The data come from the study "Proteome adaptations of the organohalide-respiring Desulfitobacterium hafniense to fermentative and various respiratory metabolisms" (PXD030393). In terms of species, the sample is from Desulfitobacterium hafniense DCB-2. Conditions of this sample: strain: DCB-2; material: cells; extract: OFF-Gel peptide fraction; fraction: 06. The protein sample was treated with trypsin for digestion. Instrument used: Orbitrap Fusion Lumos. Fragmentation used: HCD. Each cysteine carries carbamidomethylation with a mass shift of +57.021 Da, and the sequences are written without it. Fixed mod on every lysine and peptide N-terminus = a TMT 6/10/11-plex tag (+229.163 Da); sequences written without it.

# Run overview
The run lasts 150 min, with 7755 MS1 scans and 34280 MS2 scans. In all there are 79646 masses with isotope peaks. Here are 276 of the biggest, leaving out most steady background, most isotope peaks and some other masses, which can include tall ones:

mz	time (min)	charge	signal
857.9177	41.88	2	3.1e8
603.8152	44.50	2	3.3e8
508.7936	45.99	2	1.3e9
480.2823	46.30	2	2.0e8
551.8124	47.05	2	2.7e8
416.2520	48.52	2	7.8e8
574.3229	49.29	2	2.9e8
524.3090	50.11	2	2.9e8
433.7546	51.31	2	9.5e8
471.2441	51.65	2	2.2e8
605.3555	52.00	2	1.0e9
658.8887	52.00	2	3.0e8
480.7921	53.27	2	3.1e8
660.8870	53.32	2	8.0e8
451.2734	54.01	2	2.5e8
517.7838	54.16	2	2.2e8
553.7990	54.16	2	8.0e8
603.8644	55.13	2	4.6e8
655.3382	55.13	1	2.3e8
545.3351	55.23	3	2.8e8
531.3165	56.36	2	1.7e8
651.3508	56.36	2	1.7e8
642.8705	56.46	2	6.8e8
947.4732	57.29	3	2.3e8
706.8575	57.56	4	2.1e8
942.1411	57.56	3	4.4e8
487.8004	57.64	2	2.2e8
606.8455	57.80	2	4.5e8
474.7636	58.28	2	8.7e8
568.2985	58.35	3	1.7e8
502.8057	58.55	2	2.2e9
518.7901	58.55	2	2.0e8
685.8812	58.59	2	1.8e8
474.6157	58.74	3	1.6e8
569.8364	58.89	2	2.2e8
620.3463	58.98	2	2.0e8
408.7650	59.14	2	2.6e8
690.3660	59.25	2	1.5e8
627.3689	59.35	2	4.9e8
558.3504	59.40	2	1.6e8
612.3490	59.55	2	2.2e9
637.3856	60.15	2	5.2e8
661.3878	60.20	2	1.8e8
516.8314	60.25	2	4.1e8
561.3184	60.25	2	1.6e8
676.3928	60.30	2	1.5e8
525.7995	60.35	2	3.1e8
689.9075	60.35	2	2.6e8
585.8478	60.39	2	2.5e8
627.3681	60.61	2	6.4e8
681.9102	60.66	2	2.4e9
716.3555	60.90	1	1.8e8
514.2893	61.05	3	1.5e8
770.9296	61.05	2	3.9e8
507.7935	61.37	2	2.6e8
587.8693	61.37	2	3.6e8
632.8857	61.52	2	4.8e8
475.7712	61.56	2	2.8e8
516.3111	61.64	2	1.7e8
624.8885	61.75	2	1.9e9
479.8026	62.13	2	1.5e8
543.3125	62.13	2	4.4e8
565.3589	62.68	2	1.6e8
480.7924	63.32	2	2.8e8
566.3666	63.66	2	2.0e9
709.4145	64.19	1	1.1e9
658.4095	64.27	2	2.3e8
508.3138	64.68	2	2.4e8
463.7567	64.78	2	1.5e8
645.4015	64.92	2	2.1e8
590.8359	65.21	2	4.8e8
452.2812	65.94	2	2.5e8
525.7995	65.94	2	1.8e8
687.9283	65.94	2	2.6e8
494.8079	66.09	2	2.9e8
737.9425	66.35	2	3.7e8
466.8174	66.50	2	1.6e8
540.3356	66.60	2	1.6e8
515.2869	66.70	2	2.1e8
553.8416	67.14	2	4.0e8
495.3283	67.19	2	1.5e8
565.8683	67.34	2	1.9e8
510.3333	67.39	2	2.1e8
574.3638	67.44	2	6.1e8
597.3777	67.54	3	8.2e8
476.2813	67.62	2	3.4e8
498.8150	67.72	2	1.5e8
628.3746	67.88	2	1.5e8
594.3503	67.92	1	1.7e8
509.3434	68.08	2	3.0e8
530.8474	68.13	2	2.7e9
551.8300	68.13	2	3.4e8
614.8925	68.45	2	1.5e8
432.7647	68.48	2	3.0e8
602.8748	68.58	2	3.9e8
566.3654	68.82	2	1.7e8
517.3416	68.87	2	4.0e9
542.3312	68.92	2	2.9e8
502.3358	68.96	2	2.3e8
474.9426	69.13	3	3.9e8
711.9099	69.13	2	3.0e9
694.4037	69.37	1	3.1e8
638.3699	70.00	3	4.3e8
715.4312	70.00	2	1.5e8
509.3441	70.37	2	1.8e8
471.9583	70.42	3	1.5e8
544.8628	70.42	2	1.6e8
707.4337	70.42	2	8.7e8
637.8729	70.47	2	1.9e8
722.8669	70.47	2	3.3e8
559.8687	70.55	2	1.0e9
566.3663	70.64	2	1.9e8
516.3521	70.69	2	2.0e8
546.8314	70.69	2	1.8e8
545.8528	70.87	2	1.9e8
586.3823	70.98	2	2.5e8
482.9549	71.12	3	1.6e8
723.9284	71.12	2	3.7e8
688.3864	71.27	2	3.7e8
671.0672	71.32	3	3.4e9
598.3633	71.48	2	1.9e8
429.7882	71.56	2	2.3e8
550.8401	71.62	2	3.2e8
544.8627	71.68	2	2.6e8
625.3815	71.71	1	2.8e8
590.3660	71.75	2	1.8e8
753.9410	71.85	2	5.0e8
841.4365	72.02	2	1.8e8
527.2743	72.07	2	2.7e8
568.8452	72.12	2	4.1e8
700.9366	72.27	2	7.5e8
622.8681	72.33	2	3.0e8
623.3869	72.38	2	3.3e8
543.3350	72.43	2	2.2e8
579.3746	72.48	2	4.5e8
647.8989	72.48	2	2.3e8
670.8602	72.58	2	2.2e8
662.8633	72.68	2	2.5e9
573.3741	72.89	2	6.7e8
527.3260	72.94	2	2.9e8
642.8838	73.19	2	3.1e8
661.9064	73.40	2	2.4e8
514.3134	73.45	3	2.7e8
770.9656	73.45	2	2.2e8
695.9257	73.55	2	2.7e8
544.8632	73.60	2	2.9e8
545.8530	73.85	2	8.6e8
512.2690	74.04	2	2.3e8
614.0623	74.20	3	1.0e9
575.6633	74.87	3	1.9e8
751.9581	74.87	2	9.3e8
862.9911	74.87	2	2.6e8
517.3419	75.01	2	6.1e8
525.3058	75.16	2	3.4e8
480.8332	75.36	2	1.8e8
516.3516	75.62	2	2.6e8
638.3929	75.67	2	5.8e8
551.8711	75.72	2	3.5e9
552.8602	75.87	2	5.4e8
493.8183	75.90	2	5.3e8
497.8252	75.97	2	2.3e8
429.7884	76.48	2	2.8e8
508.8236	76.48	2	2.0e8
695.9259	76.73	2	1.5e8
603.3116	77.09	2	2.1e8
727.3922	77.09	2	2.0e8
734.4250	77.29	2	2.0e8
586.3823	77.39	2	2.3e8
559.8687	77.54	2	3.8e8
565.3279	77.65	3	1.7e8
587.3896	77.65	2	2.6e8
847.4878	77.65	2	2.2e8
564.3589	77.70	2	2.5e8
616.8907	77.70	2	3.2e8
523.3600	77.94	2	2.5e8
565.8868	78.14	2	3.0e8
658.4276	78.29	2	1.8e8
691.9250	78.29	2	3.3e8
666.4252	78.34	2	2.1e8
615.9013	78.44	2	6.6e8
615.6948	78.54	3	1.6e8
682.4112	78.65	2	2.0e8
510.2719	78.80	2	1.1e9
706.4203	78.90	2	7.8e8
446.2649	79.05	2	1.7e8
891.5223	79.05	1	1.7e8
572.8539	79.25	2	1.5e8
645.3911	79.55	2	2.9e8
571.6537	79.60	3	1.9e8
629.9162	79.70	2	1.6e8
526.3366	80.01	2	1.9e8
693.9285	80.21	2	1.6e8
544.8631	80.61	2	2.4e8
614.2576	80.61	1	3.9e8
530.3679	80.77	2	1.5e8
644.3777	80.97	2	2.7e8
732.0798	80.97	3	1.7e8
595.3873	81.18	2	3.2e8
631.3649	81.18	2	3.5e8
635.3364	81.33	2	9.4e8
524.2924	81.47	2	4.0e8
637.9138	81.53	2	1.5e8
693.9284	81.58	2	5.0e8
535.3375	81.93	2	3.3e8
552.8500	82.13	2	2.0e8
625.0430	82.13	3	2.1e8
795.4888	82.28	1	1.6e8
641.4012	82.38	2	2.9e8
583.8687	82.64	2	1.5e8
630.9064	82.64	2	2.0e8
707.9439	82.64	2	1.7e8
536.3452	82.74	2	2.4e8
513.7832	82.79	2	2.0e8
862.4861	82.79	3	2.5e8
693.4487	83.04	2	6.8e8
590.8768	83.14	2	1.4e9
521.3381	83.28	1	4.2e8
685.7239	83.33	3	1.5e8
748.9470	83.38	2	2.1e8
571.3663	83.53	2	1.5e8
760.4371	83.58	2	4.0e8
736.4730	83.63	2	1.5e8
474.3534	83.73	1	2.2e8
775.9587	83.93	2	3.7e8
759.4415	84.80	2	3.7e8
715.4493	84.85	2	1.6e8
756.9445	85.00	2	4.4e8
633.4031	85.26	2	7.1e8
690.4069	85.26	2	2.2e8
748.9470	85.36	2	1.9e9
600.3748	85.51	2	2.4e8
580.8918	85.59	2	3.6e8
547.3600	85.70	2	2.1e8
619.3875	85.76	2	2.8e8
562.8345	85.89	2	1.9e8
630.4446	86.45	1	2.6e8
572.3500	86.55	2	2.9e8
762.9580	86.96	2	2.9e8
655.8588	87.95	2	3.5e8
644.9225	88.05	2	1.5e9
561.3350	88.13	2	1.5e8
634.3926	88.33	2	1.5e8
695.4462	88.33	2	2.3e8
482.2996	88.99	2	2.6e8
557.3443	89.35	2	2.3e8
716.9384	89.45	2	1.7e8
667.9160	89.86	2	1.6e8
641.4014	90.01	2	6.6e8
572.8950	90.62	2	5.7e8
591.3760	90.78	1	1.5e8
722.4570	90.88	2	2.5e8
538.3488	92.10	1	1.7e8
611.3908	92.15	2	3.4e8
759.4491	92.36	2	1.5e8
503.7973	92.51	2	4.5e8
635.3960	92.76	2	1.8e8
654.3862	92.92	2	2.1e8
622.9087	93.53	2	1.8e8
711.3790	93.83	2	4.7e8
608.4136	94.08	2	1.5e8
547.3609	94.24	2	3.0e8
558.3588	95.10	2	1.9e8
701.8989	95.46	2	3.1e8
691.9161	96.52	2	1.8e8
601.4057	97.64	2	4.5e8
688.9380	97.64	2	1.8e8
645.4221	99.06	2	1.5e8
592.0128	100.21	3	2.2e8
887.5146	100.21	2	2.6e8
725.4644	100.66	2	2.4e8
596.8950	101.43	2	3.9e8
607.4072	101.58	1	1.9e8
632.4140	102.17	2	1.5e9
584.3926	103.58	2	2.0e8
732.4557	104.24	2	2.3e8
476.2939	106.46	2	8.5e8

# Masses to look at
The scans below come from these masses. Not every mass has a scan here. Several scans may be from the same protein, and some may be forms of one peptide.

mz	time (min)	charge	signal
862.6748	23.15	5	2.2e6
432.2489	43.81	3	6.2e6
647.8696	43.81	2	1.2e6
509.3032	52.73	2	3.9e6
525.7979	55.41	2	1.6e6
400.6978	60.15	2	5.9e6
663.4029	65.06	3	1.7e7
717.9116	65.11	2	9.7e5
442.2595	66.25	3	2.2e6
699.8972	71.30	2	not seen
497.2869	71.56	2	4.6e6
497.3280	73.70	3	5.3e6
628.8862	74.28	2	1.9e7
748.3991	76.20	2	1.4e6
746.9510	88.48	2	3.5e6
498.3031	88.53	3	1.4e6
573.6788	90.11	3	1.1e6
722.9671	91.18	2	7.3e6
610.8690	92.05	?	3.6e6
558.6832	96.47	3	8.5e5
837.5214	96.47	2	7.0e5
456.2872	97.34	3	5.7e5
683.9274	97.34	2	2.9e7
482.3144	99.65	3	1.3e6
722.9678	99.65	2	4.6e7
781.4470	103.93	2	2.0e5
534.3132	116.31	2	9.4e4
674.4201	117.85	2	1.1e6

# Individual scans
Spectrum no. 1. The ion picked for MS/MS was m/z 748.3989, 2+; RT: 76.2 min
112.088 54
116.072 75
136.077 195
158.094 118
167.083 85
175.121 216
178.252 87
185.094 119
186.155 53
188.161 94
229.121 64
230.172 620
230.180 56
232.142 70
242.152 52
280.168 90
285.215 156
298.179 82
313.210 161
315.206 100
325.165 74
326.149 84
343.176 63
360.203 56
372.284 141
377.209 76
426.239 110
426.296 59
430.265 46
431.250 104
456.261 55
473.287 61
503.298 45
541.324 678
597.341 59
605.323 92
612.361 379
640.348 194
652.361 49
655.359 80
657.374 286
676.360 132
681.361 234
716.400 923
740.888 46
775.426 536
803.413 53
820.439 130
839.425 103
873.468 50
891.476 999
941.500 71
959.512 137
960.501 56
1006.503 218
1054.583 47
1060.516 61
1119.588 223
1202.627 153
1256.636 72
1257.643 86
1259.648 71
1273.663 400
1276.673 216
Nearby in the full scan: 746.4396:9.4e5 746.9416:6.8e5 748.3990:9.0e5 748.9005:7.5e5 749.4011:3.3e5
Assigned peaks: 175.121 is y1; 232.142 is y2; 360.203 is y3; 473.287 is y4; 657.374 is y6; 820.439 is y7; 891.476 is y8; 1006.503 is y9; 1119.588 is y10; 377.209 is b1; 605.323 is b3; 676.360 is b4; 839.425 is b5; 158.094 is y1-NH3; 343.176 is y3-NH3; 456.261 is y4-NH3; 640.348 is y6-NH3; 803.413 is y7-NH3; 873.468 is y8-H2O; 426.296 is b2-CH4SO; 541.324 is b3-CH4SO; 612.361 is b4-CH4SO; 775.426 is b5-CH4SO; 959.512 is b7-CH4SO; 716.400 is parent-CH4SO 2+; 280.168 is internal PSL-H2O; 298.179 is internal PSL; 426.239 is internal PSLQ; 112.088 is imm R-NH3; 136.077 is imm Y; 230.172 is whole tag
Top candidate: M[Oxidation]LDAYPSLQGR, 99%

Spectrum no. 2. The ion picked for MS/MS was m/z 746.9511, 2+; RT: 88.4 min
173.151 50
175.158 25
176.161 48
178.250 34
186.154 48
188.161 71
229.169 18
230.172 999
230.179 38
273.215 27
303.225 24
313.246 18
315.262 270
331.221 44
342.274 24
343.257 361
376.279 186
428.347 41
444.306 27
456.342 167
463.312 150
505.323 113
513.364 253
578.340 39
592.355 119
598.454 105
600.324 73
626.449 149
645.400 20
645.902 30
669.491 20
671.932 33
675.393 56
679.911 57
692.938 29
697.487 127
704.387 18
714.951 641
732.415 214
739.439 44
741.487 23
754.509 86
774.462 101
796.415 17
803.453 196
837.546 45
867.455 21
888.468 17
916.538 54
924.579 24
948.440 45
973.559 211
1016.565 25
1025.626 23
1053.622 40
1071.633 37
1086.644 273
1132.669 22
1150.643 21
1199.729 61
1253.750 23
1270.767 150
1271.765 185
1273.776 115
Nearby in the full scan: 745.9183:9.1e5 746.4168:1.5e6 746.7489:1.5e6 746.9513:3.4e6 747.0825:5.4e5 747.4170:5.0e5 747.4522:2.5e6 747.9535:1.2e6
Assigned peaks: 376.279 is y1; 505.323 is y2; 592.355 is y3; 796.415 is y5; 867.455 is y6; 1150.643 is y9; 343.257 is b1; 456.342 is b2; 513.364 is b3; 626.449 is b4; 697.487 is b5; 754.509 is b6; 675.393 is y4-CH4SO; 732.415 is y5-CH4SO; 803.453 is y6-CH4SO; 916.538 is y7-CH4SO; 973.559 is y8-CH4SO; 1086.644 is y9-CH4SO; 837.546 is b7-CH4SO; 924.579 is b8-CH4SO; 1053.622 is b9-CH4SO; 315.262 is a1; 428.347 is a2; 598.454 is a4; 669.491 is a5; 714.951 is parent-CH4SO 2+; 230.172 is whole tag
Top candidate: ILGLAGM[Oxidation]SEK, 99%

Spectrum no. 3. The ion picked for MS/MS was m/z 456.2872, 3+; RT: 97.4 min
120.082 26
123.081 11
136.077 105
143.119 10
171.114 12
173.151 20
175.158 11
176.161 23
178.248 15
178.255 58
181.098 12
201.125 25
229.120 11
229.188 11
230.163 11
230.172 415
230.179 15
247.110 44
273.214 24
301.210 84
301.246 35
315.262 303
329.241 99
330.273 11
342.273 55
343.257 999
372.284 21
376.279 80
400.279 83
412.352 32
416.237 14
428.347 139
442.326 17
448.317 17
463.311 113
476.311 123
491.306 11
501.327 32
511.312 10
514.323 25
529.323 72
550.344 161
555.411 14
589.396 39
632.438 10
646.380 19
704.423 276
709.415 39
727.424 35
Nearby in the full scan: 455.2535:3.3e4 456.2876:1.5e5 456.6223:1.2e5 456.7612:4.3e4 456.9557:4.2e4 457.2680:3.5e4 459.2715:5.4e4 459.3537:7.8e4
Assigned peaks: 376.279 is y1; 463.311 is y2; 550.344 is y3; 329.241 is b1; 476.311 is b2; 589.396 is b3; 704.423 is b4; 301.246 is a1; 448.317 is a2; 120.082 is imm F; 230.172 is whole tag
Top candidate: VFIDISSK, 99%

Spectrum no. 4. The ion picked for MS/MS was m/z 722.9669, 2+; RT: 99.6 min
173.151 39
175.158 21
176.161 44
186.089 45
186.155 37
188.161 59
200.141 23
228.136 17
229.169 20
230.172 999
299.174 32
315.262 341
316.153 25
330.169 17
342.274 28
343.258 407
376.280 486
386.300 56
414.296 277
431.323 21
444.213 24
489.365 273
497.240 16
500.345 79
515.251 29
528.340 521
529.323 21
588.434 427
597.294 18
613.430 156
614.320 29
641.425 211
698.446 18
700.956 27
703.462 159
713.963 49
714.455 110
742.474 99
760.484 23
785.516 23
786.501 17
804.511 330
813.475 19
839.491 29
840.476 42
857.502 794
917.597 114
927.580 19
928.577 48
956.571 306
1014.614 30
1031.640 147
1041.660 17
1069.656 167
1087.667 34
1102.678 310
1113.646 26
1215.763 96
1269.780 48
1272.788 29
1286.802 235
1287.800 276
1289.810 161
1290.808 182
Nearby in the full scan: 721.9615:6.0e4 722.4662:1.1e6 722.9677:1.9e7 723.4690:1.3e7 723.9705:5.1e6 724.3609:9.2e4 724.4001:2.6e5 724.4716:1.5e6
Assigned peaks: 376.280 is y1; 489.365 is y2; 588.434 is y3; 703.462 is y4; 804.511 is y5; 917.597 is y6; 1031.640 is y7; 1102.678 is y8; 343.258 is b1; 414.296 is b2; 528.340 is b3; 641.425 is b4; 742.474 is b5; 857.502 is b6; 956.571 is b7; 1069.656 is b8; 786.501 is y5-H2O; 1014.614 is y7-NH3; 839.491 is b6-H2O; 840.476 is b6-NH3; 315.262 is a1; 386.300 is a2; 500.345 is a3; 613.430 is a4; 928.577 is a7; 1041.660 is a8; 713.963 is parent-H2O 2+; 714.455 is parent-NH3 2+; 186.089 is internal AN; 200.141 is internal NI-CO; 228.136 is internal NI; 299.174 is internal ANI; 316.153 is internal TDV; 330.169 is internal ITD; 444.213 is internal NITD; 230.172 is whole tag
Top candidate: IANITDVIK, 99%

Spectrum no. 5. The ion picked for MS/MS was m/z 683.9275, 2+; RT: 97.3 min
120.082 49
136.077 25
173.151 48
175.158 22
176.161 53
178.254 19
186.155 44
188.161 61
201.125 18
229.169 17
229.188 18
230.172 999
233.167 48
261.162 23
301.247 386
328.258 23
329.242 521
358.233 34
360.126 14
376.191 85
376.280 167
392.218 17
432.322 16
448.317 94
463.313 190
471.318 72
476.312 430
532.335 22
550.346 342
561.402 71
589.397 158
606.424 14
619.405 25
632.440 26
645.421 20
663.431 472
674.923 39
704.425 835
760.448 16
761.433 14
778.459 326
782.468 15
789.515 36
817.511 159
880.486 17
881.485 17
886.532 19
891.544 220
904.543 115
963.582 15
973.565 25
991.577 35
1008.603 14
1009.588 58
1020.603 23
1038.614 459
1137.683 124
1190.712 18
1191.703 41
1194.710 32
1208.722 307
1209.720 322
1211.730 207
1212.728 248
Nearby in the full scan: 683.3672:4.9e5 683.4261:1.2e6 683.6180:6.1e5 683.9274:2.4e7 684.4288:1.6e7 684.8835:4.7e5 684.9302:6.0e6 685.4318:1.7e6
Same neutral mass as scan 3, at another charge and at about the same time. The peaks in common include scan 3's b1, b2, b3, b4, y1, y2 and y3.
Assigned peaks: 376.280 is y1; 463.313 is y2; 550.346 is y3; 663.431 is y4; 778.459 is y5; 891.544 is y6; 1038.614 is y7; 329.242 is b1; 476.312 is b2; 589.397 is b3; 704.425 is b4; 817.511 is b5; 904.543 is b6; 991.577 is b7; 532.335 is y3-H2O; 645.421 is y4-H2O; 760.448 is y5-H2O; 761.433 is y5-NH3; 1020.603 is y7-H2O; 886.532 is b6-H2O; 973.565 is b7-H2O; 301.247 is a1; 448.317 is a2; 561.402 is a3; 789.515 is a5; 963.582 is a7; 674.923 is parent-H2O 2+; 201.125 is internal IS; 233.167 is internal FI-CO; 261.162 is internal FI; 376.191 is internal FID; 120.082 is imm F; 230.172 is whole tag
Top candidate: VFIDISSK, 99%

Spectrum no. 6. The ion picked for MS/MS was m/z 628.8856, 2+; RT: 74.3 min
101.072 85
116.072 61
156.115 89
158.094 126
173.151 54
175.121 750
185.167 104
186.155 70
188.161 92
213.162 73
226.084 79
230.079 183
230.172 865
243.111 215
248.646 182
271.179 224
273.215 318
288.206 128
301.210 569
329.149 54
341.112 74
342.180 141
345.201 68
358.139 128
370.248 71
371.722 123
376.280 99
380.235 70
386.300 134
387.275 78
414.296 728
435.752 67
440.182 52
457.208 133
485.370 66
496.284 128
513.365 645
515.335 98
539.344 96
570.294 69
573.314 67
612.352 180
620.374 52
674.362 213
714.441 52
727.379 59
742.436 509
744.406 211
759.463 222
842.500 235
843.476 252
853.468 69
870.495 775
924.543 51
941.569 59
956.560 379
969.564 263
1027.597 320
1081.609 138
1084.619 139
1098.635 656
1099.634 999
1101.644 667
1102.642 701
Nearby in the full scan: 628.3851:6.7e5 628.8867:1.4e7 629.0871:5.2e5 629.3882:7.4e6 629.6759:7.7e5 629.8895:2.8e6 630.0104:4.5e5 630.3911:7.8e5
Assigned peaks: 175.121 is y1; 288.206 is y2; 387.275 is y3; 515.335 is y4; 744.406 is y6; 843.476 is y7; 956.560 is y8; 301.210 is b1; 414.296 is b2; 513.365 is b3; 742.436 is b5; 870.495 is b6; 969.564 is b7; 158.094 is y1-NH3; 271.179 is y2-NH3; 370.248 is y3-NH3; 612.352 is y5-NH3; 727.379 is y6-NH3; 853.468 is b6-NH3; 273.215 is a1; 386.300 is a2; 485.370 is a3; 714.441 is a5; 842.500 is a6; 941.569 is a7; 620.374 is parent-NH3 2+; 185.167 is internal LV-CO; 213.162 is internal LV; 230.079 is internal DN; 243.111 is internal NQ; 329.149 is internal VDN; 342.180 is internal NQV; 358.139 is internal DNQ; 457.208 is internal VDNQ; 101.072 is imm Q; 230.172 is whole tag
Top candidate: ALVDNQVIR, 99%

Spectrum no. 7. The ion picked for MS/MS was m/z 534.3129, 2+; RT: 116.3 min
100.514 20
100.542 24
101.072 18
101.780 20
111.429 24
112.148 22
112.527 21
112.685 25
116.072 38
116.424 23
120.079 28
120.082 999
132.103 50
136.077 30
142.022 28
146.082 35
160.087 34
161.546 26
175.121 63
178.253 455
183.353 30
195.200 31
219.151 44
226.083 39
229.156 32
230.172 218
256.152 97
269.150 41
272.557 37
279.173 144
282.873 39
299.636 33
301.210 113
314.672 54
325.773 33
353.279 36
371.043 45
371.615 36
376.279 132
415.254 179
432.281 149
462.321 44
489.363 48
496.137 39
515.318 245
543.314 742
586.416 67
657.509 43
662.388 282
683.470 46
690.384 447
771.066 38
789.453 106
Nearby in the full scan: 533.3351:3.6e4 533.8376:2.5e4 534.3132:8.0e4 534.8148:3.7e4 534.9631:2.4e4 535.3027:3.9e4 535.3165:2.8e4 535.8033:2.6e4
Assigned peaks: 132.103 is y1; 279.173 is y2; 301.210 is b1; 415.254 is b2; 543.314 is b3; 690.384 is b4; 789.453 is b5; 515.318 is a3; 662.388 is a4; 101.072 is imm Q; 120.082 is imm F; 230.172 is whole tag
Top candidate: ANQFVFL, 50% or ANQFVFI, 50%

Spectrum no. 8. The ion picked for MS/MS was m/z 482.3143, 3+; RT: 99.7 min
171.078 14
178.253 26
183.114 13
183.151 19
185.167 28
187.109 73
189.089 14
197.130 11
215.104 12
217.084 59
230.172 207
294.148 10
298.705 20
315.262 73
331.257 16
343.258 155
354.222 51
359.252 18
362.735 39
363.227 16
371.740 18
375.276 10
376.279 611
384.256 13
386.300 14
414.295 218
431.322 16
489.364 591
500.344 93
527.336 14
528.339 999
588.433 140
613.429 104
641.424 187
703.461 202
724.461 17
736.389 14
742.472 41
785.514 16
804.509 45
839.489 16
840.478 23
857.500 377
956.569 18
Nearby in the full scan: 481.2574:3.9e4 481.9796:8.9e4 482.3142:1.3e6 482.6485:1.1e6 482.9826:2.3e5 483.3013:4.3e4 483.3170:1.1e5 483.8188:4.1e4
The same neutral mass as scan 4, at another charge and at about the same time. Recurring here: scan 4's b5, b6, b7, y1, y2, y3, y4 and y5.
Assigned peaks: 376.279 is y1; 489.364 is y2; 588.433 is y3; 703.461 is y4; 804.509 is y5; 343.258 is b1; 414.295 is b2; 528.339 is b3; 641.424 is b4; 742.472 is b5; 857.500 is b6; 956.569 is b7; 359.252 is y1-NH3; 724.461 is b5-H2O; 839.489 is b6-H2O; 840.478 is b6-NH3; 315.262 is a1; 386.300 is a2; 500.344 is a3; 613.429 is a4; 187.109 is internal DV-CO; 189.089 is internal TD-CO; 215.104 is internal DV; 217.084 is internal TD; 230.172 is whole tag
Top candidate: IANITDVIK, 99%

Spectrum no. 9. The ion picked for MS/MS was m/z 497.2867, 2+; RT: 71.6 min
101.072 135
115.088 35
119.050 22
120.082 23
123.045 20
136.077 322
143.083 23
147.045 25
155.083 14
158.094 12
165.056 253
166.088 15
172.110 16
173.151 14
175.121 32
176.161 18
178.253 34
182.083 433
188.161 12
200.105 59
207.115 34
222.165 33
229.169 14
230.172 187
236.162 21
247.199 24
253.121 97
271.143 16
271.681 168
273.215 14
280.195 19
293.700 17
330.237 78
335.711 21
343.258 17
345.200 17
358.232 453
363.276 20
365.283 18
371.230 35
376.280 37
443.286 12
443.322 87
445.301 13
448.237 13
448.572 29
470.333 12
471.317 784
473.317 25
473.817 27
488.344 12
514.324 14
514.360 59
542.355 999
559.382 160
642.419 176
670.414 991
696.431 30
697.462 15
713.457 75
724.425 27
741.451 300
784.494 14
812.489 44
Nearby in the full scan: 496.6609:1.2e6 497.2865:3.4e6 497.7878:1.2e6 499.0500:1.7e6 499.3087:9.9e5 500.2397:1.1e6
Assigned peaks: 182.083 is y1; 253.121 is y2; 358.232 is b1; 471.317 is b2; 542.355 is b3; 670.414 is b4; 741.451 is b5; 812.489 is b6; 724.425 is b5-NH3; 330.237 is a1; 443.322 is a2; 514.360 is a3; 642.419 is a4; 713.457 is a5; 784.494 is a6; 115.088 is internal AA-CO; 143.083 is internal AA; 172.110 is internal AQ-CO; 200.105 is internal AQ; 271.143 is internal AQA; 101.072 is imm Q; 136.077 is imm Y; 230.172 is whole tag
Top candidate: QLAQAAY, 99%

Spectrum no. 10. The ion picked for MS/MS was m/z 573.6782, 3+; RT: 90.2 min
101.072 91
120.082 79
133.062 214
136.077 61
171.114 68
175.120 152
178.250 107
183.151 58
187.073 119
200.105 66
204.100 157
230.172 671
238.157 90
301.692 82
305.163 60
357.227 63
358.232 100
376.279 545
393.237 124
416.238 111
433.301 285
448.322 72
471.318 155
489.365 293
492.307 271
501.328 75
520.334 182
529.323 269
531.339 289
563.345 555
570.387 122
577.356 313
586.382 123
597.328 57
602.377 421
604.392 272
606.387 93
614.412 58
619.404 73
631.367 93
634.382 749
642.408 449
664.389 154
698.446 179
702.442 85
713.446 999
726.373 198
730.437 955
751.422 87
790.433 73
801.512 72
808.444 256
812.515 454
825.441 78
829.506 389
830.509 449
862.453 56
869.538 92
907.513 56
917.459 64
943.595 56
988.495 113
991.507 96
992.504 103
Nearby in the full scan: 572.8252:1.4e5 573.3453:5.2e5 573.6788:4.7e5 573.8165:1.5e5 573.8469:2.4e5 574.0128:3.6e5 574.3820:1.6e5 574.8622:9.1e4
Assigned peaks: 376.279 is y1; 433.301 is y2; 520.334 is y3; 577.356 is y4; 664.389 is y5; 751.422 is y6; 808.444 is y7; 907.513 is y8; 416.238 is b2; 529.323 is b3; 642.408 is b4; 713.446 is b5; 812.515 is b6; 790.433 is y7-H2O; 501.328 is a3; 614.412 is a4; 230.172 is whole tag
Top candidate: GEILAVVGSSGSGK, 99%

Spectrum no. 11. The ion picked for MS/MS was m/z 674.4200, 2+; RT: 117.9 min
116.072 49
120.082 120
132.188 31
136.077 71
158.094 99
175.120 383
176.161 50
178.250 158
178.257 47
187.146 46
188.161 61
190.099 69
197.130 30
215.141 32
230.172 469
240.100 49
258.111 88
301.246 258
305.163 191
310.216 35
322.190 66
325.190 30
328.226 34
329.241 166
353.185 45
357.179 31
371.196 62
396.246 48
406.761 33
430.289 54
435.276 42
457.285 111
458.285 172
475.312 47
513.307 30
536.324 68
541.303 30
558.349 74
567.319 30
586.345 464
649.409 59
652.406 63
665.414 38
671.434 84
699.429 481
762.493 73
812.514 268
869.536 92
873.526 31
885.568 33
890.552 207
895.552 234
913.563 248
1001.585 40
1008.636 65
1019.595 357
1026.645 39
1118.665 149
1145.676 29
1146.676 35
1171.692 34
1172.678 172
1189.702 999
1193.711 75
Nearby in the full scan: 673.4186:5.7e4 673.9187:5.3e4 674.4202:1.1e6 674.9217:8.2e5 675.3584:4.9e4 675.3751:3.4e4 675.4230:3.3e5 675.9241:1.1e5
Assigned peaks: 175.120 is y1; 322.190 is y2; 435.276 is y3; 536.324 is y4; 649.409 is y5; 762.493 is y6; 890.552 is y7; 1019.595 is y8; 329.241 is b1; 458.285 is b2; 586.345 is b3; 699.429 is b4; 812.514 is b5; 913.563 is b6; 1026.645 is b7; 158.094 is y1-NH3; 305.163 is y2-NH3; 873.526 is y7-NH3; 1001.585 is y8-H2O; 895.552 is b6-H2O; 1008.636 is b7-H2O; 301.246 is a1; 430.289 is a2; 558.349 is a3; 671.434 is a4; 885.568 is a6; 665.414 is parent-H2O 2+; 187.146 is internal LT-CO; 197.130 is internal LT-H2O; 215.141 is internal LT; 240.100 is internal EQ-H2O; 258.111 is internal EQ; 310.216 is internal ILT-H2O; 328.226 is internal ILT; 353.185 is internal EQI-H2O; 371.196 is internal EQI; 120.082 is imm F; 230.172 is whole tag
Top candidate: VEQILTIFR, 99%

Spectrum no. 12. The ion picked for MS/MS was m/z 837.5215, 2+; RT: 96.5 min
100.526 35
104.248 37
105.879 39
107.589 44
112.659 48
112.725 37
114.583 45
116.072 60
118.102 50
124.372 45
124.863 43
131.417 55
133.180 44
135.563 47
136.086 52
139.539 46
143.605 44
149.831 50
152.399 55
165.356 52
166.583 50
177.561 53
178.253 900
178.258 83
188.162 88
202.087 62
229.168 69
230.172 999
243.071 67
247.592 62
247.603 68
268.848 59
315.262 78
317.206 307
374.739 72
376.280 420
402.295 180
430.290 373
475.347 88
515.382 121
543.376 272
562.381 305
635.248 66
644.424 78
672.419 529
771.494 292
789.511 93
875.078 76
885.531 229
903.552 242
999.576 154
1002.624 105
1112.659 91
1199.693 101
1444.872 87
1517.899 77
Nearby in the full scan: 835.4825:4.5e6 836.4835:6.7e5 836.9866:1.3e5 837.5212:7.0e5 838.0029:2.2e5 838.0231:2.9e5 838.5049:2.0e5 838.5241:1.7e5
Assigned peaks: 376.280 is y1; 475.347 is y2; 562.381 is y3; 789.511 is y5; 903.552 is y6; 1002.624 is y7; 317.206 is b1; 430.290 is b2; 543.376 is b3; 672.419 is b4; 771.494 is b5; 885.531 is b6; 999.576 is b7; 1112.659 is b8; 1199.693 is b9; 402.295 is a2; 515.382 is a3; 644.424 is a4; 230.172 is whole tag
Top candidate: SLLEVNNLSVK, 99%

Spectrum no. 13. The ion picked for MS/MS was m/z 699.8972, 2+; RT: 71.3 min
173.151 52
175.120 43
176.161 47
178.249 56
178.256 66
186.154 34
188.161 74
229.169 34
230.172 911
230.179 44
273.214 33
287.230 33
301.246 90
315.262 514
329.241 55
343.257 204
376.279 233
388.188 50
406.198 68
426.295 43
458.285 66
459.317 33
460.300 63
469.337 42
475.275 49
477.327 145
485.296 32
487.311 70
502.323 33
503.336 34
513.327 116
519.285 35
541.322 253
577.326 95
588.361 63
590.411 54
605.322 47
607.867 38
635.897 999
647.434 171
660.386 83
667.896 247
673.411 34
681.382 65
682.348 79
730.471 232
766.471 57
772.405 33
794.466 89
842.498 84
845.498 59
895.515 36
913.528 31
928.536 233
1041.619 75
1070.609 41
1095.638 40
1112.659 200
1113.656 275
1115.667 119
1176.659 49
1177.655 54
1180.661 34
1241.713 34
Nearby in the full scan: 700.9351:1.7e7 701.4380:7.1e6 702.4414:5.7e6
Assigned peaks: 376.279 is y1; 477.327 is y2; 590.411 is y3; 647.434 is y4; 794.466 is y5; 343.257 is b1; 605.322 is b3; 459.317 is y2-H2O; 460.300 is y2-NH3; 730.471 is y5-CH4SO; 845.498 is y6-CH4SO; 426.295 is b2-CH4SO; 541.322 is b3-CH4SO; 315.262 is a1; 577.326 is a3; 667.896 is parent-CH4SO 2+; 230.172 is whole tag
Top candidate: IM[Oxidation]DM[Oxidation]GLTK, 98%

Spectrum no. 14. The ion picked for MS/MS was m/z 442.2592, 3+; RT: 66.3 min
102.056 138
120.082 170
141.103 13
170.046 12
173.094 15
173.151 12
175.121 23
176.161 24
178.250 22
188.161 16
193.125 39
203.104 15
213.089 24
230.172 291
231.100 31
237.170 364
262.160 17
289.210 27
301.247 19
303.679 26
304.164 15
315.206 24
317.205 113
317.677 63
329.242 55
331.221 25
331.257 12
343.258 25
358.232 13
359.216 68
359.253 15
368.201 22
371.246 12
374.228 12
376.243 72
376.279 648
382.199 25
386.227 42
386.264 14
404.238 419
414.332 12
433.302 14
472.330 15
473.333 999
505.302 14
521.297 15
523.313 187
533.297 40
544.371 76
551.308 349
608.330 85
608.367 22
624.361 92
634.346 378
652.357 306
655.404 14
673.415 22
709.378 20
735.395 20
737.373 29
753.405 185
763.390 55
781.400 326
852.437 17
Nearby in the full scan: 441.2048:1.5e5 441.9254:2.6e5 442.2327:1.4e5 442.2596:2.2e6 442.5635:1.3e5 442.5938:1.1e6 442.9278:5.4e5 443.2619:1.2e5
Assigned peaks: 376.279 is y1; 473.333 is y2; 237.170 is y2 2+; 544.371 is y3; 673.415 is y4; 317.205 is b1; 404.238 is b2; 551.308 is b3; 652.357 is b4; 781.400 is b5; 852.437 is b6; 359.253 is y1-NH3; 655.404 is y4-H2O; 386.227 is b2-H2O; 533.297 is b3-H2O; 634.346 is b4-H2O; 763.390 is b5-H2O; 289.210 is a1; 376.243 is a2; 523.313 is a3; 624.361 is a4; 753.405 is a5; 203.104 is internal TE-CO; 213.089 is internal TE-H2O; 231.100 is internal TE; 102.056 is imm E; 120.082 is imm F; 230.172 is whole tag
Top candidate: SSFTEAPK, 99%

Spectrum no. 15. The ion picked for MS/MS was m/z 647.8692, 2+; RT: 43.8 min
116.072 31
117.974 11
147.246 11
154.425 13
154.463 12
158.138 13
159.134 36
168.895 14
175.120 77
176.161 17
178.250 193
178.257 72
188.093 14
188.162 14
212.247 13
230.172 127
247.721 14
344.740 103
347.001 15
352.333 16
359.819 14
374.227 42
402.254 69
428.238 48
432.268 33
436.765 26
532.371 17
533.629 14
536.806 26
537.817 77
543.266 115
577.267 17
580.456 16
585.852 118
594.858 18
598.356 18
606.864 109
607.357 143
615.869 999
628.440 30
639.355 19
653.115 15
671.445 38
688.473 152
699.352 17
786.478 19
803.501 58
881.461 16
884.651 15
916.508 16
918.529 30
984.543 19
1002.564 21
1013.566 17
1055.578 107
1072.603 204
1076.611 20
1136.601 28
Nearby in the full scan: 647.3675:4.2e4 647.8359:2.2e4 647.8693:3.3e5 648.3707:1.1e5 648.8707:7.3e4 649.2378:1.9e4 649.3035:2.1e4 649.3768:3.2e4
Assigned peaks: 175.120 is y1; 688.473 is y4; 344.740 is y4 2+; 803.501 is y5; 402.254 is y5 2+; 918.529 is y6; 671.445 is y4-NH3; 786.478 is y5-NH3; 428.238 is b2-CH4SO; 543.266 is b3-CH4SO; 699.352 is b5-CH4SO; 615.869 is parent-CH4SO 2+; 639.355 is parent-NH3 2+; 230.172 is whole tag
Top candidate: M[Oxidation]DDGVKR, 99%

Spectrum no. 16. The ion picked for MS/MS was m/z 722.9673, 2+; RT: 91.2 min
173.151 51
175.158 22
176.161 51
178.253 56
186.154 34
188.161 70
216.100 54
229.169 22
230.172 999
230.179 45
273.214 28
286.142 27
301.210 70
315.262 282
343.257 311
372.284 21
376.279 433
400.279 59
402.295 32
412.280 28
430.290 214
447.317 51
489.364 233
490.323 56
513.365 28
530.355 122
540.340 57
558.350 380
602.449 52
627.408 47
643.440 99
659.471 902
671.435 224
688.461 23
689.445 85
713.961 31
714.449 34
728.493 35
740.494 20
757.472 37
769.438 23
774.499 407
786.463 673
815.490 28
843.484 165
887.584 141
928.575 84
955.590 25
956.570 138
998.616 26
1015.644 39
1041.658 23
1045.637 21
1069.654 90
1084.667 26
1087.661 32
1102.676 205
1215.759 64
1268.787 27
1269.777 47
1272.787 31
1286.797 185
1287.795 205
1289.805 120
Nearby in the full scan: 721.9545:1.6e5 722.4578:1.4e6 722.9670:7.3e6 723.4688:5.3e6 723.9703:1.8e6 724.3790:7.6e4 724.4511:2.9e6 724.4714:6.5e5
Assigned peaks: 376.279 is y1; 489.364 is y2; 602.449 is y3; 659.471 is y4; 774.499 is y5; 887.584 is y6; 1015.644 is y7; 1102.676 is y8; 343.257 is b1; 430.290 is b2; 558.350 is b3; 671.435 is b4; 786.463 is b5; 843.484 is b6; 956.570 is b7; 1069.654 is b8; 757.472 is y5-NH3; 998.616 is y7-NH3; 1084.667 is y8-H2O; 412.280 is b2-H2O; 540.340 is b3-H2O; 769.438 is b5-NH3; 315.262 is a1; 402.295 is a2; 530.355 is a3; 643.440 is a4; 815.490 is a6; 928.575 is a7; 1041.658 is a8; 713.961 is parent-H2O 2+; 714.449 is parent-NH3 2+; 216.100 is internal SQ; 286.142 is internal LN[Deamidated]G; 230.172 is whole tag
Top candidate: ISQLN[Deamidated]GIIK, 99%

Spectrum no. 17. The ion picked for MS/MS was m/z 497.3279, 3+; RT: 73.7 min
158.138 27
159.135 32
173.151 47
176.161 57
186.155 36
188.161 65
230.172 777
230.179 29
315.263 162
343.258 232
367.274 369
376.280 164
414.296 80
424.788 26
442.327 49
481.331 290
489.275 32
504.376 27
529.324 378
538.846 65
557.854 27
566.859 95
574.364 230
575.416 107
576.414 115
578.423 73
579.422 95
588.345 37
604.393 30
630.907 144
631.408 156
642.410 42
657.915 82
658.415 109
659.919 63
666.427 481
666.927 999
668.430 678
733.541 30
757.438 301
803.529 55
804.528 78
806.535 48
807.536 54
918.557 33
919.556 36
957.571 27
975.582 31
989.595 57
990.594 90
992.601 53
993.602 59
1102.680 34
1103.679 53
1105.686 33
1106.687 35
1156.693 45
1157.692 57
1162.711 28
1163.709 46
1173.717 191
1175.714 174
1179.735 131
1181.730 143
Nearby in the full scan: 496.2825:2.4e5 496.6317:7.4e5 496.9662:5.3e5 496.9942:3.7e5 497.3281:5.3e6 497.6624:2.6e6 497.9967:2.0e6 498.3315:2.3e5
Assigned peaks: 376.280 is y1; 733.541 is y2; 367.274 is y2 2+; 424.788 is y3 2+; 481.331 is y4 2+; 538.846 is y5 2+; 574.364 is y6 2+; 343.258 is b1; 414.296 is b2; 529.324 is b3; 642.410 is b4; 757.438 is b5; 557.854 is b6 2+; 315.263 is a1; 230.172 is whole tag
Top candidate: IADLDKK, 99%

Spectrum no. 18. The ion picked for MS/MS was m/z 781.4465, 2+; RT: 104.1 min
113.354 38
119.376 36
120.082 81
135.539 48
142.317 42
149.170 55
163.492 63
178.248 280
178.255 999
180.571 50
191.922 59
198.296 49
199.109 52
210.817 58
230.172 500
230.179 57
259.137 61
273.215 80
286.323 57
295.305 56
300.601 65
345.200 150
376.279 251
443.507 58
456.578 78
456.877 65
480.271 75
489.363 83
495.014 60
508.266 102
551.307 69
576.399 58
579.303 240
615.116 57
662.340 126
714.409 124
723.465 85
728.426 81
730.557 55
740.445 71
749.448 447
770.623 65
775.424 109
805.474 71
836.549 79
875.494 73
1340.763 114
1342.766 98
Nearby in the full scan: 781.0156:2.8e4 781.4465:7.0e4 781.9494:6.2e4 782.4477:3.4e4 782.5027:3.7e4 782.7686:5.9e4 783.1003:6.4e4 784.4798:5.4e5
Assigned peaks: 376.279 is y1; 489.363 is y2; 576.399 is y3; 723.465 is y4; 836.549 is y5; 345.200 is b1; 508.266 is b2; 579.303 is b3; 662.340 is b4-CH4SO; 775.424 is b5-CH4SO; 480.271 is a2; 551.307 is a3; 749.448 is parent-CH4SO 2+; 120.082 is imm F; 230.172 is whole tag
Top candidate: DYAM[Oxidation]LFSIK, 99%

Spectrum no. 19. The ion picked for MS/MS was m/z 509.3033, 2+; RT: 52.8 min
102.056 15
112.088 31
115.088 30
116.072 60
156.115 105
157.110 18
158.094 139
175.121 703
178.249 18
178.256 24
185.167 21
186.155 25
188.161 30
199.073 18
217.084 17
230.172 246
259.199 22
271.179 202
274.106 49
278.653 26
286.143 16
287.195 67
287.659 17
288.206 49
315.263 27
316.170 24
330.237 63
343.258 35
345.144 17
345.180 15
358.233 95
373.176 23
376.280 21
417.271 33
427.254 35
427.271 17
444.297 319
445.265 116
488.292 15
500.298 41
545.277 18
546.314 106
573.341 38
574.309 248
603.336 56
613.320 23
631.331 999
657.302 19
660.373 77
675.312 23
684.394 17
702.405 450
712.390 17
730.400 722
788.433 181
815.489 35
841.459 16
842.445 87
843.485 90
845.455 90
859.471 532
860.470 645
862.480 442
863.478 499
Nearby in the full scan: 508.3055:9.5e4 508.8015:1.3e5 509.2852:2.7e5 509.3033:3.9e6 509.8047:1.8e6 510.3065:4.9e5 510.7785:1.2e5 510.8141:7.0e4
Assigned peaks: 175.121 is y1; 288.206 is y2; 444.297 is y4; 573.341 is y5; 660.373 is y6; 287.195 is b1; 358.233 is b2; 445.265 is b3; 574.309 is b4; 631.331 is b5; 730.400 is b6; 843.485 is b7; 157.110 is y1-H2O; 158.094 is y1-NH3; 271.179 is y2-NH3; 427.271 is y4-NH3; 427.254 is b3-H2O; 613.320 is b5-H2O; 712.390 is b6-H2O; 259.199 is a1; 330.237 is a2; 417.271 is a3; 546.314 is a4; 603.336 is a5; 702.405 is a6; 815.489 is a7; 500.298 is parent-H2O 2+; 199.073 is internal SE-H2O; 217.084 is internal SE; 274.106 is internal SEG; 286.143 is internal EGV; 345.144 is internal ASEG; 373.176 is internal SEGV; 102.056 is imm E; 112.088 is imm R-NH3; 230.172 is whole tag
Top candidate: GASEGVIR, 99%

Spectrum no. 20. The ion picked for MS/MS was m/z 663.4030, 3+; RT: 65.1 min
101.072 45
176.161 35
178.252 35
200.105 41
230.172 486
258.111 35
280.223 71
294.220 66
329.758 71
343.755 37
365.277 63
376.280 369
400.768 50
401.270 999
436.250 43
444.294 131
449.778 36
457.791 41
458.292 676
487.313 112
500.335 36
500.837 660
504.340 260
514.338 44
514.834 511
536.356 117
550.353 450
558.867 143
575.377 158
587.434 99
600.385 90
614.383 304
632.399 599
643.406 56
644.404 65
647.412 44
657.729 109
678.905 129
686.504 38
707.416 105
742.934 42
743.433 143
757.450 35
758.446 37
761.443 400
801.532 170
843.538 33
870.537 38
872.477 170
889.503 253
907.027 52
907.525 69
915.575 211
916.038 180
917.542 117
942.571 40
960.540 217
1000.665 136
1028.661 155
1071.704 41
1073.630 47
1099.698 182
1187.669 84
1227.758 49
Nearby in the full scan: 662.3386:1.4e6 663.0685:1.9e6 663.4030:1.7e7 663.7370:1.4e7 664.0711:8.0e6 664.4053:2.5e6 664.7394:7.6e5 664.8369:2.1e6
Assigned peaks: 376.280 is y1; 504.340 is y2; 575.377 is y3; 632.399 is y4; 761.443 is y5; 889.503 is y6; 960.540 is y7; 1073.630 is y8; 1187.669 is y9; 587.434 is b1; 294.220 is b1 2+; 686.504 is b2; 343.755 is b2 2+; 801.532 is b3; 401.270 is b3 2+; 915.575 is b4; 458.292 is b4 2+; 1028.661 is b5; 514.834 is b5 2+; 1099.698 is b6; 550.353 is b6 2+; 1227.758 is b7; 614.383 is b7 2+; 678.905 is b8 2+; 707.416 is b9 2+; 742.934 is b10 2+; 487.313 is y2-NH3; 743.433 is y5-H2O; 872.477 is y6-NH3; 436.250 is y6-H2O 2+; 449.778 is b4-NH3 2+; 1000.665 is a5; 1071.704 is a6; 657.729 is parent-NH3 3+; 200.105 is internal AQ; 258.111 is internal QE; 101.072 is imm Q; 230.172 is whole tag
Top candidate: KVDNLAQEGAQK, 99%

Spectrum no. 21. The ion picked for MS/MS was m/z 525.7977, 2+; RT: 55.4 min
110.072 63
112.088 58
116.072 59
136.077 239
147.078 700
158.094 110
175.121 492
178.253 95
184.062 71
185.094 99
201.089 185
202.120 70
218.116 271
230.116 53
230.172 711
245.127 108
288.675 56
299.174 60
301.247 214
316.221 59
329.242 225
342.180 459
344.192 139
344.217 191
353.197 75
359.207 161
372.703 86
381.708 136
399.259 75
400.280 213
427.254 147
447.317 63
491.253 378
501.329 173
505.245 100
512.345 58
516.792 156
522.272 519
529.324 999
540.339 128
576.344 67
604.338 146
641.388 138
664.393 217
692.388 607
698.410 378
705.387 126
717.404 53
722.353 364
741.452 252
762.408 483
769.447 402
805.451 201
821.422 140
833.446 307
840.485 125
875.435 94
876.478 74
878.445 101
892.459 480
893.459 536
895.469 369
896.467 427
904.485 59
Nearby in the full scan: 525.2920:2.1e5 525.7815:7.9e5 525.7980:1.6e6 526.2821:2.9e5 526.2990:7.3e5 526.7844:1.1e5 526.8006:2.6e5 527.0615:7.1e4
Assigned peaks: 175.121 is y1; 359.207 is y3; 522.272 is y4; 722.353 is y6; 329.242 is b1; 400.280 is b2; 529.324 is b3; 692.388 is b4; 876.478 is b6; 158.094 is y1-NH3; 245.127 is y2-NH3; 342.180 is y3-NH3; 505.245 is y4-NH3; 301.247 is a1; 501.329 is a3; 664.393 is a4; 516.792 is parent-H2O 2+; 112.088 is imm R-NH3; 136.077 is imm Y; 230.172 is whole tag
Top candidate: VAEYPSR, 95%

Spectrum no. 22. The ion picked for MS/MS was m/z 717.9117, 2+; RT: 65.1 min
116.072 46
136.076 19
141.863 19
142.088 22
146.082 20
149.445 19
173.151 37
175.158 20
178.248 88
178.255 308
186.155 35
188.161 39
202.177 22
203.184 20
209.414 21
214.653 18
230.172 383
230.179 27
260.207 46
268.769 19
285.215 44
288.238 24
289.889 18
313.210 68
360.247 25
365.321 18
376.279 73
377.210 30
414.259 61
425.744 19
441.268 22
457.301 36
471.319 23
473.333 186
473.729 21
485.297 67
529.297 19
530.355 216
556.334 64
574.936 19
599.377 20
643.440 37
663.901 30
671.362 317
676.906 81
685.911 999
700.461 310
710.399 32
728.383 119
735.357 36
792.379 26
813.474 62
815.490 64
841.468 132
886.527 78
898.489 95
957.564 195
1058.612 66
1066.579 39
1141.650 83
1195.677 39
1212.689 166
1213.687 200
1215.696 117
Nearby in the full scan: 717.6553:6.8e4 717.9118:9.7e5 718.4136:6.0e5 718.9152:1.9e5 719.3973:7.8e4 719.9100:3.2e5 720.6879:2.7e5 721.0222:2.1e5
Assigned peaks: 376.279 is y1; 473.333 is y2; 530.355 is y3; 643.440 is y4; 700.461 is y5; 815.490 is y6; 886.527 is y7; 957.564 is y8; 1058.612 is y9; 377.210 is b1; 735.357 is b5; 792.379 is b6; 414.259 is b2-CH4SO; 485.297 is b3-CH4SO; 556.334 is b4-CH4SO; 671.362 is b5-CH4SO; 728.383 is b6-CH4SO; 841.468 is b7-CH4SO; 898.489 is b8-CH4SO; 685.911 is parent-CH4SO 2+; 230.172 is whole tag
Top candidate: M[Oxidation]TAAN[Deamidated]GLGPK, 99%

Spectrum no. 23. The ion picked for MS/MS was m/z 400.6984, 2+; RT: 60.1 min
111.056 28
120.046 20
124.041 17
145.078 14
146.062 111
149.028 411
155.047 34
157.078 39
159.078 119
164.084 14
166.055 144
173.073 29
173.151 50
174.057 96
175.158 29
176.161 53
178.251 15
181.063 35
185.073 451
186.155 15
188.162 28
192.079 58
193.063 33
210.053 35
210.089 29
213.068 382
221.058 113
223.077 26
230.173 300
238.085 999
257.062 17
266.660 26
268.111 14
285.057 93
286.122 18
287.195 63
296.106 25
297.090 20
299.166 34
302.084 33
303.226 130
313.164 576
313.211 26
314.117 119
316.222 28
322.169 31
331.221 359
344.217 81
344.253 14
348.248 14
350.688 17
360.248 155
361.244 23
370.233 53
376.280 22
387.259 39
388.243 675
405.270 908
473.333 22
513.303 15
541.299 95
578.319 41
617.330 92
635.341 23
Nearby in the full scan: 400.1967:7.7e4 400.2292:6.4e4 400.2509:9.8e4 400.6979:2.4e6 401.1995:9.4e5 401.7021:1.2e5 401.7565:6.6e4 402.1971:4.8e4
Assigned peaks: none
Top candidate: unassigned

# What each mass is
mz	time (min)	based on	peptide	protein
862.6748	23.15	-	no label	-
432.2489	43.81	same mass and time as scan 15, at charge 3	M[Oxidation]DDGVKR	Transcriptional regulator, Crp/Fnr family (B8FVZ2)
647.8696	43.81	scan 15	M[Oxidation]DDGVKR	Transcriptional regulator, Crp/Fnr family (B8FVZ2)
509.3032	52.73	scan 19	GASEGVIR	site-specific DNA-methyltransferase (adenine-specific) (B8FSH9)
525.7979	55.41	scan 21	VAEYPSR	site-specific DNA-methyltransferase (adenine-specific) (B8FSH9)
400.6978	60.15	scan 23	no label	-
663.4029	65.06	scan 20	KVDNLAQEGAQK	Methyl-accepting chemotaxis sensory transducer (B8FVJ6)
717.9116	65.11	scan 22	M[Oxidation]TAAN[Deamidated]GLGPK	FMN-binding domain protein (B8FRN1)
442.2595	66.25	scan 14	SSFTEAPK	Pyridoxamine 5'-phosphate oxidase-related FMN-binding (B8FS17)
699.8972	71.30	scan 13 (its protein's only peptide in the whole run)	IM[Oxidation]DM[Oxidation]GLTK	FeoA family protein (B8FQ17) (rests on one peptide)
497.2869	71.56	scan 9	QLAQAAY	FMN-binding domain protein (B8FRN1)
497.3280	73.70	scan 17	IADLDKK	Methyl-accepting chemotaxis sensory transducer (B8FVJ6)
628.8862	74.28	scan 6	ALVDNQVIR	siroheme decarboxylase (B8G2L7)
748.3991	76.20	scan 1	M[Oxidation]LDAYPSLQGR	Pyridoxamine 5'-phosphate oxidase-related FMN-binding (B8FS17)
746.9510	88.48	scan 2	ILGLAGM[Oxidation]SEK	Methyl-accepting chemotaxis sensory transducer (B8FVJ6)
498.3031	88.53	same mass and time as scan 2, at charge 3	ILGLAGM[Oxidation]SEK	Methyl-accepting chemotaxis sensory transducer (B8FVJ6)
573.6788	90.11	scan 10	GEILAVVGSSGSGK	Nickel import system ATP-binding protein NikD (B8G213)
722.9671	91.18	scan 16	ISQLN[Deamidated]GIIK	Methyl-accepting chemotaxis sensory transducer (B8FVJ6)
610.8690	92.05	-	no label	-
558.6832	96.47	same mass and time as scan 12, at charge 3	SLLEVNNLSVK	Nickel import system ATP-binding protein NikD (B8G213)
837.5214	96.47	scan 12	SLLEVNNLSVK	Nickel import system ATP-binding protein NikD (B8G213)
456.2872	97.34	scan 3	VFIDISSK	Uncharacterized protein (B8FX14)
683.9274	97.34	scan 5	VFIDISSK	Uncharacterized protein (B8FX14)
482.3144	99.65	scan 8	IANITDVIK	Methyl-accepting chemotaxis sensory transducer (B8FVJ6)
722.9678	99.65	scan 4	IANITDVIK	Methyl-accepting chemotaxis sensory transducer (B8FVJ6)
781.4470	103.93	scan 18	DYAM[Oxidation]LFSIK	siroheme decarboxylase (B8G2L7)
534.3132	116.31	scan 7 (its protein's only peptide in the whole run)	ANQFVFL (I or L uncertain)	Molybdopterin oxidoreductase (B8G140) (rests on one peptide)
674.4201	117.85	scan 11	VEQILTIFR	Transcriptional regulator, Crp/Fnr family (B8FVZ2)

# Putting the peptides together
- Scans 1 and 14: 2 peptides of Pyridoxamine 5'-phosphate oxidase-related FMN-binding (Dhaf_2119, B8FS17). These scans cover residues 89-99 and 120-127 of its 131 residues.
- Scans 2, 4, 8, 16, 17 and 20: 5 peptides of Methyl-accepting chemotaxis sensory transducer (Dhaf_4393, B8FVJ6). These scans cover residues 51-59, 161-167, 225-236, 244-253 and 268-276 of its 415 residues.
- Scans 6 and 18: 2 peptides of siroheme decarboxylase (Dhaf_3349, B8G2L7). These scans cover residues 222-230 and 314-322 of its 337 residues.
- Scans 9 and 22: 2 peptides of FMN-binding domain protein (Dhaf_3775, B8FRN1). These scans cover residues 94-103 and 137-143 of its 171 residues.
- Scans 10 and 12: 2 peptides of Nickel import system ATP-binding protein NikD (Dhaf_1274, B8G213). These scans cover residues 2-12 and 38-51 of its 303 residues.
- Scans 11 and 15: 2 peptides of Transcriptional regulator, Crp/Fnr family (Dhaf_0714, B8FVZ2). These scans cover residues 1-7 and 109-117 of its 232 residues.
- Scans 19 and 21: 2 peptides of site-specific DNA-methyltransferase (adenine-specific) (Dhaf_3954, B8FSH9). These scans cover residues 53-59 and 359-366 of its 525 residues.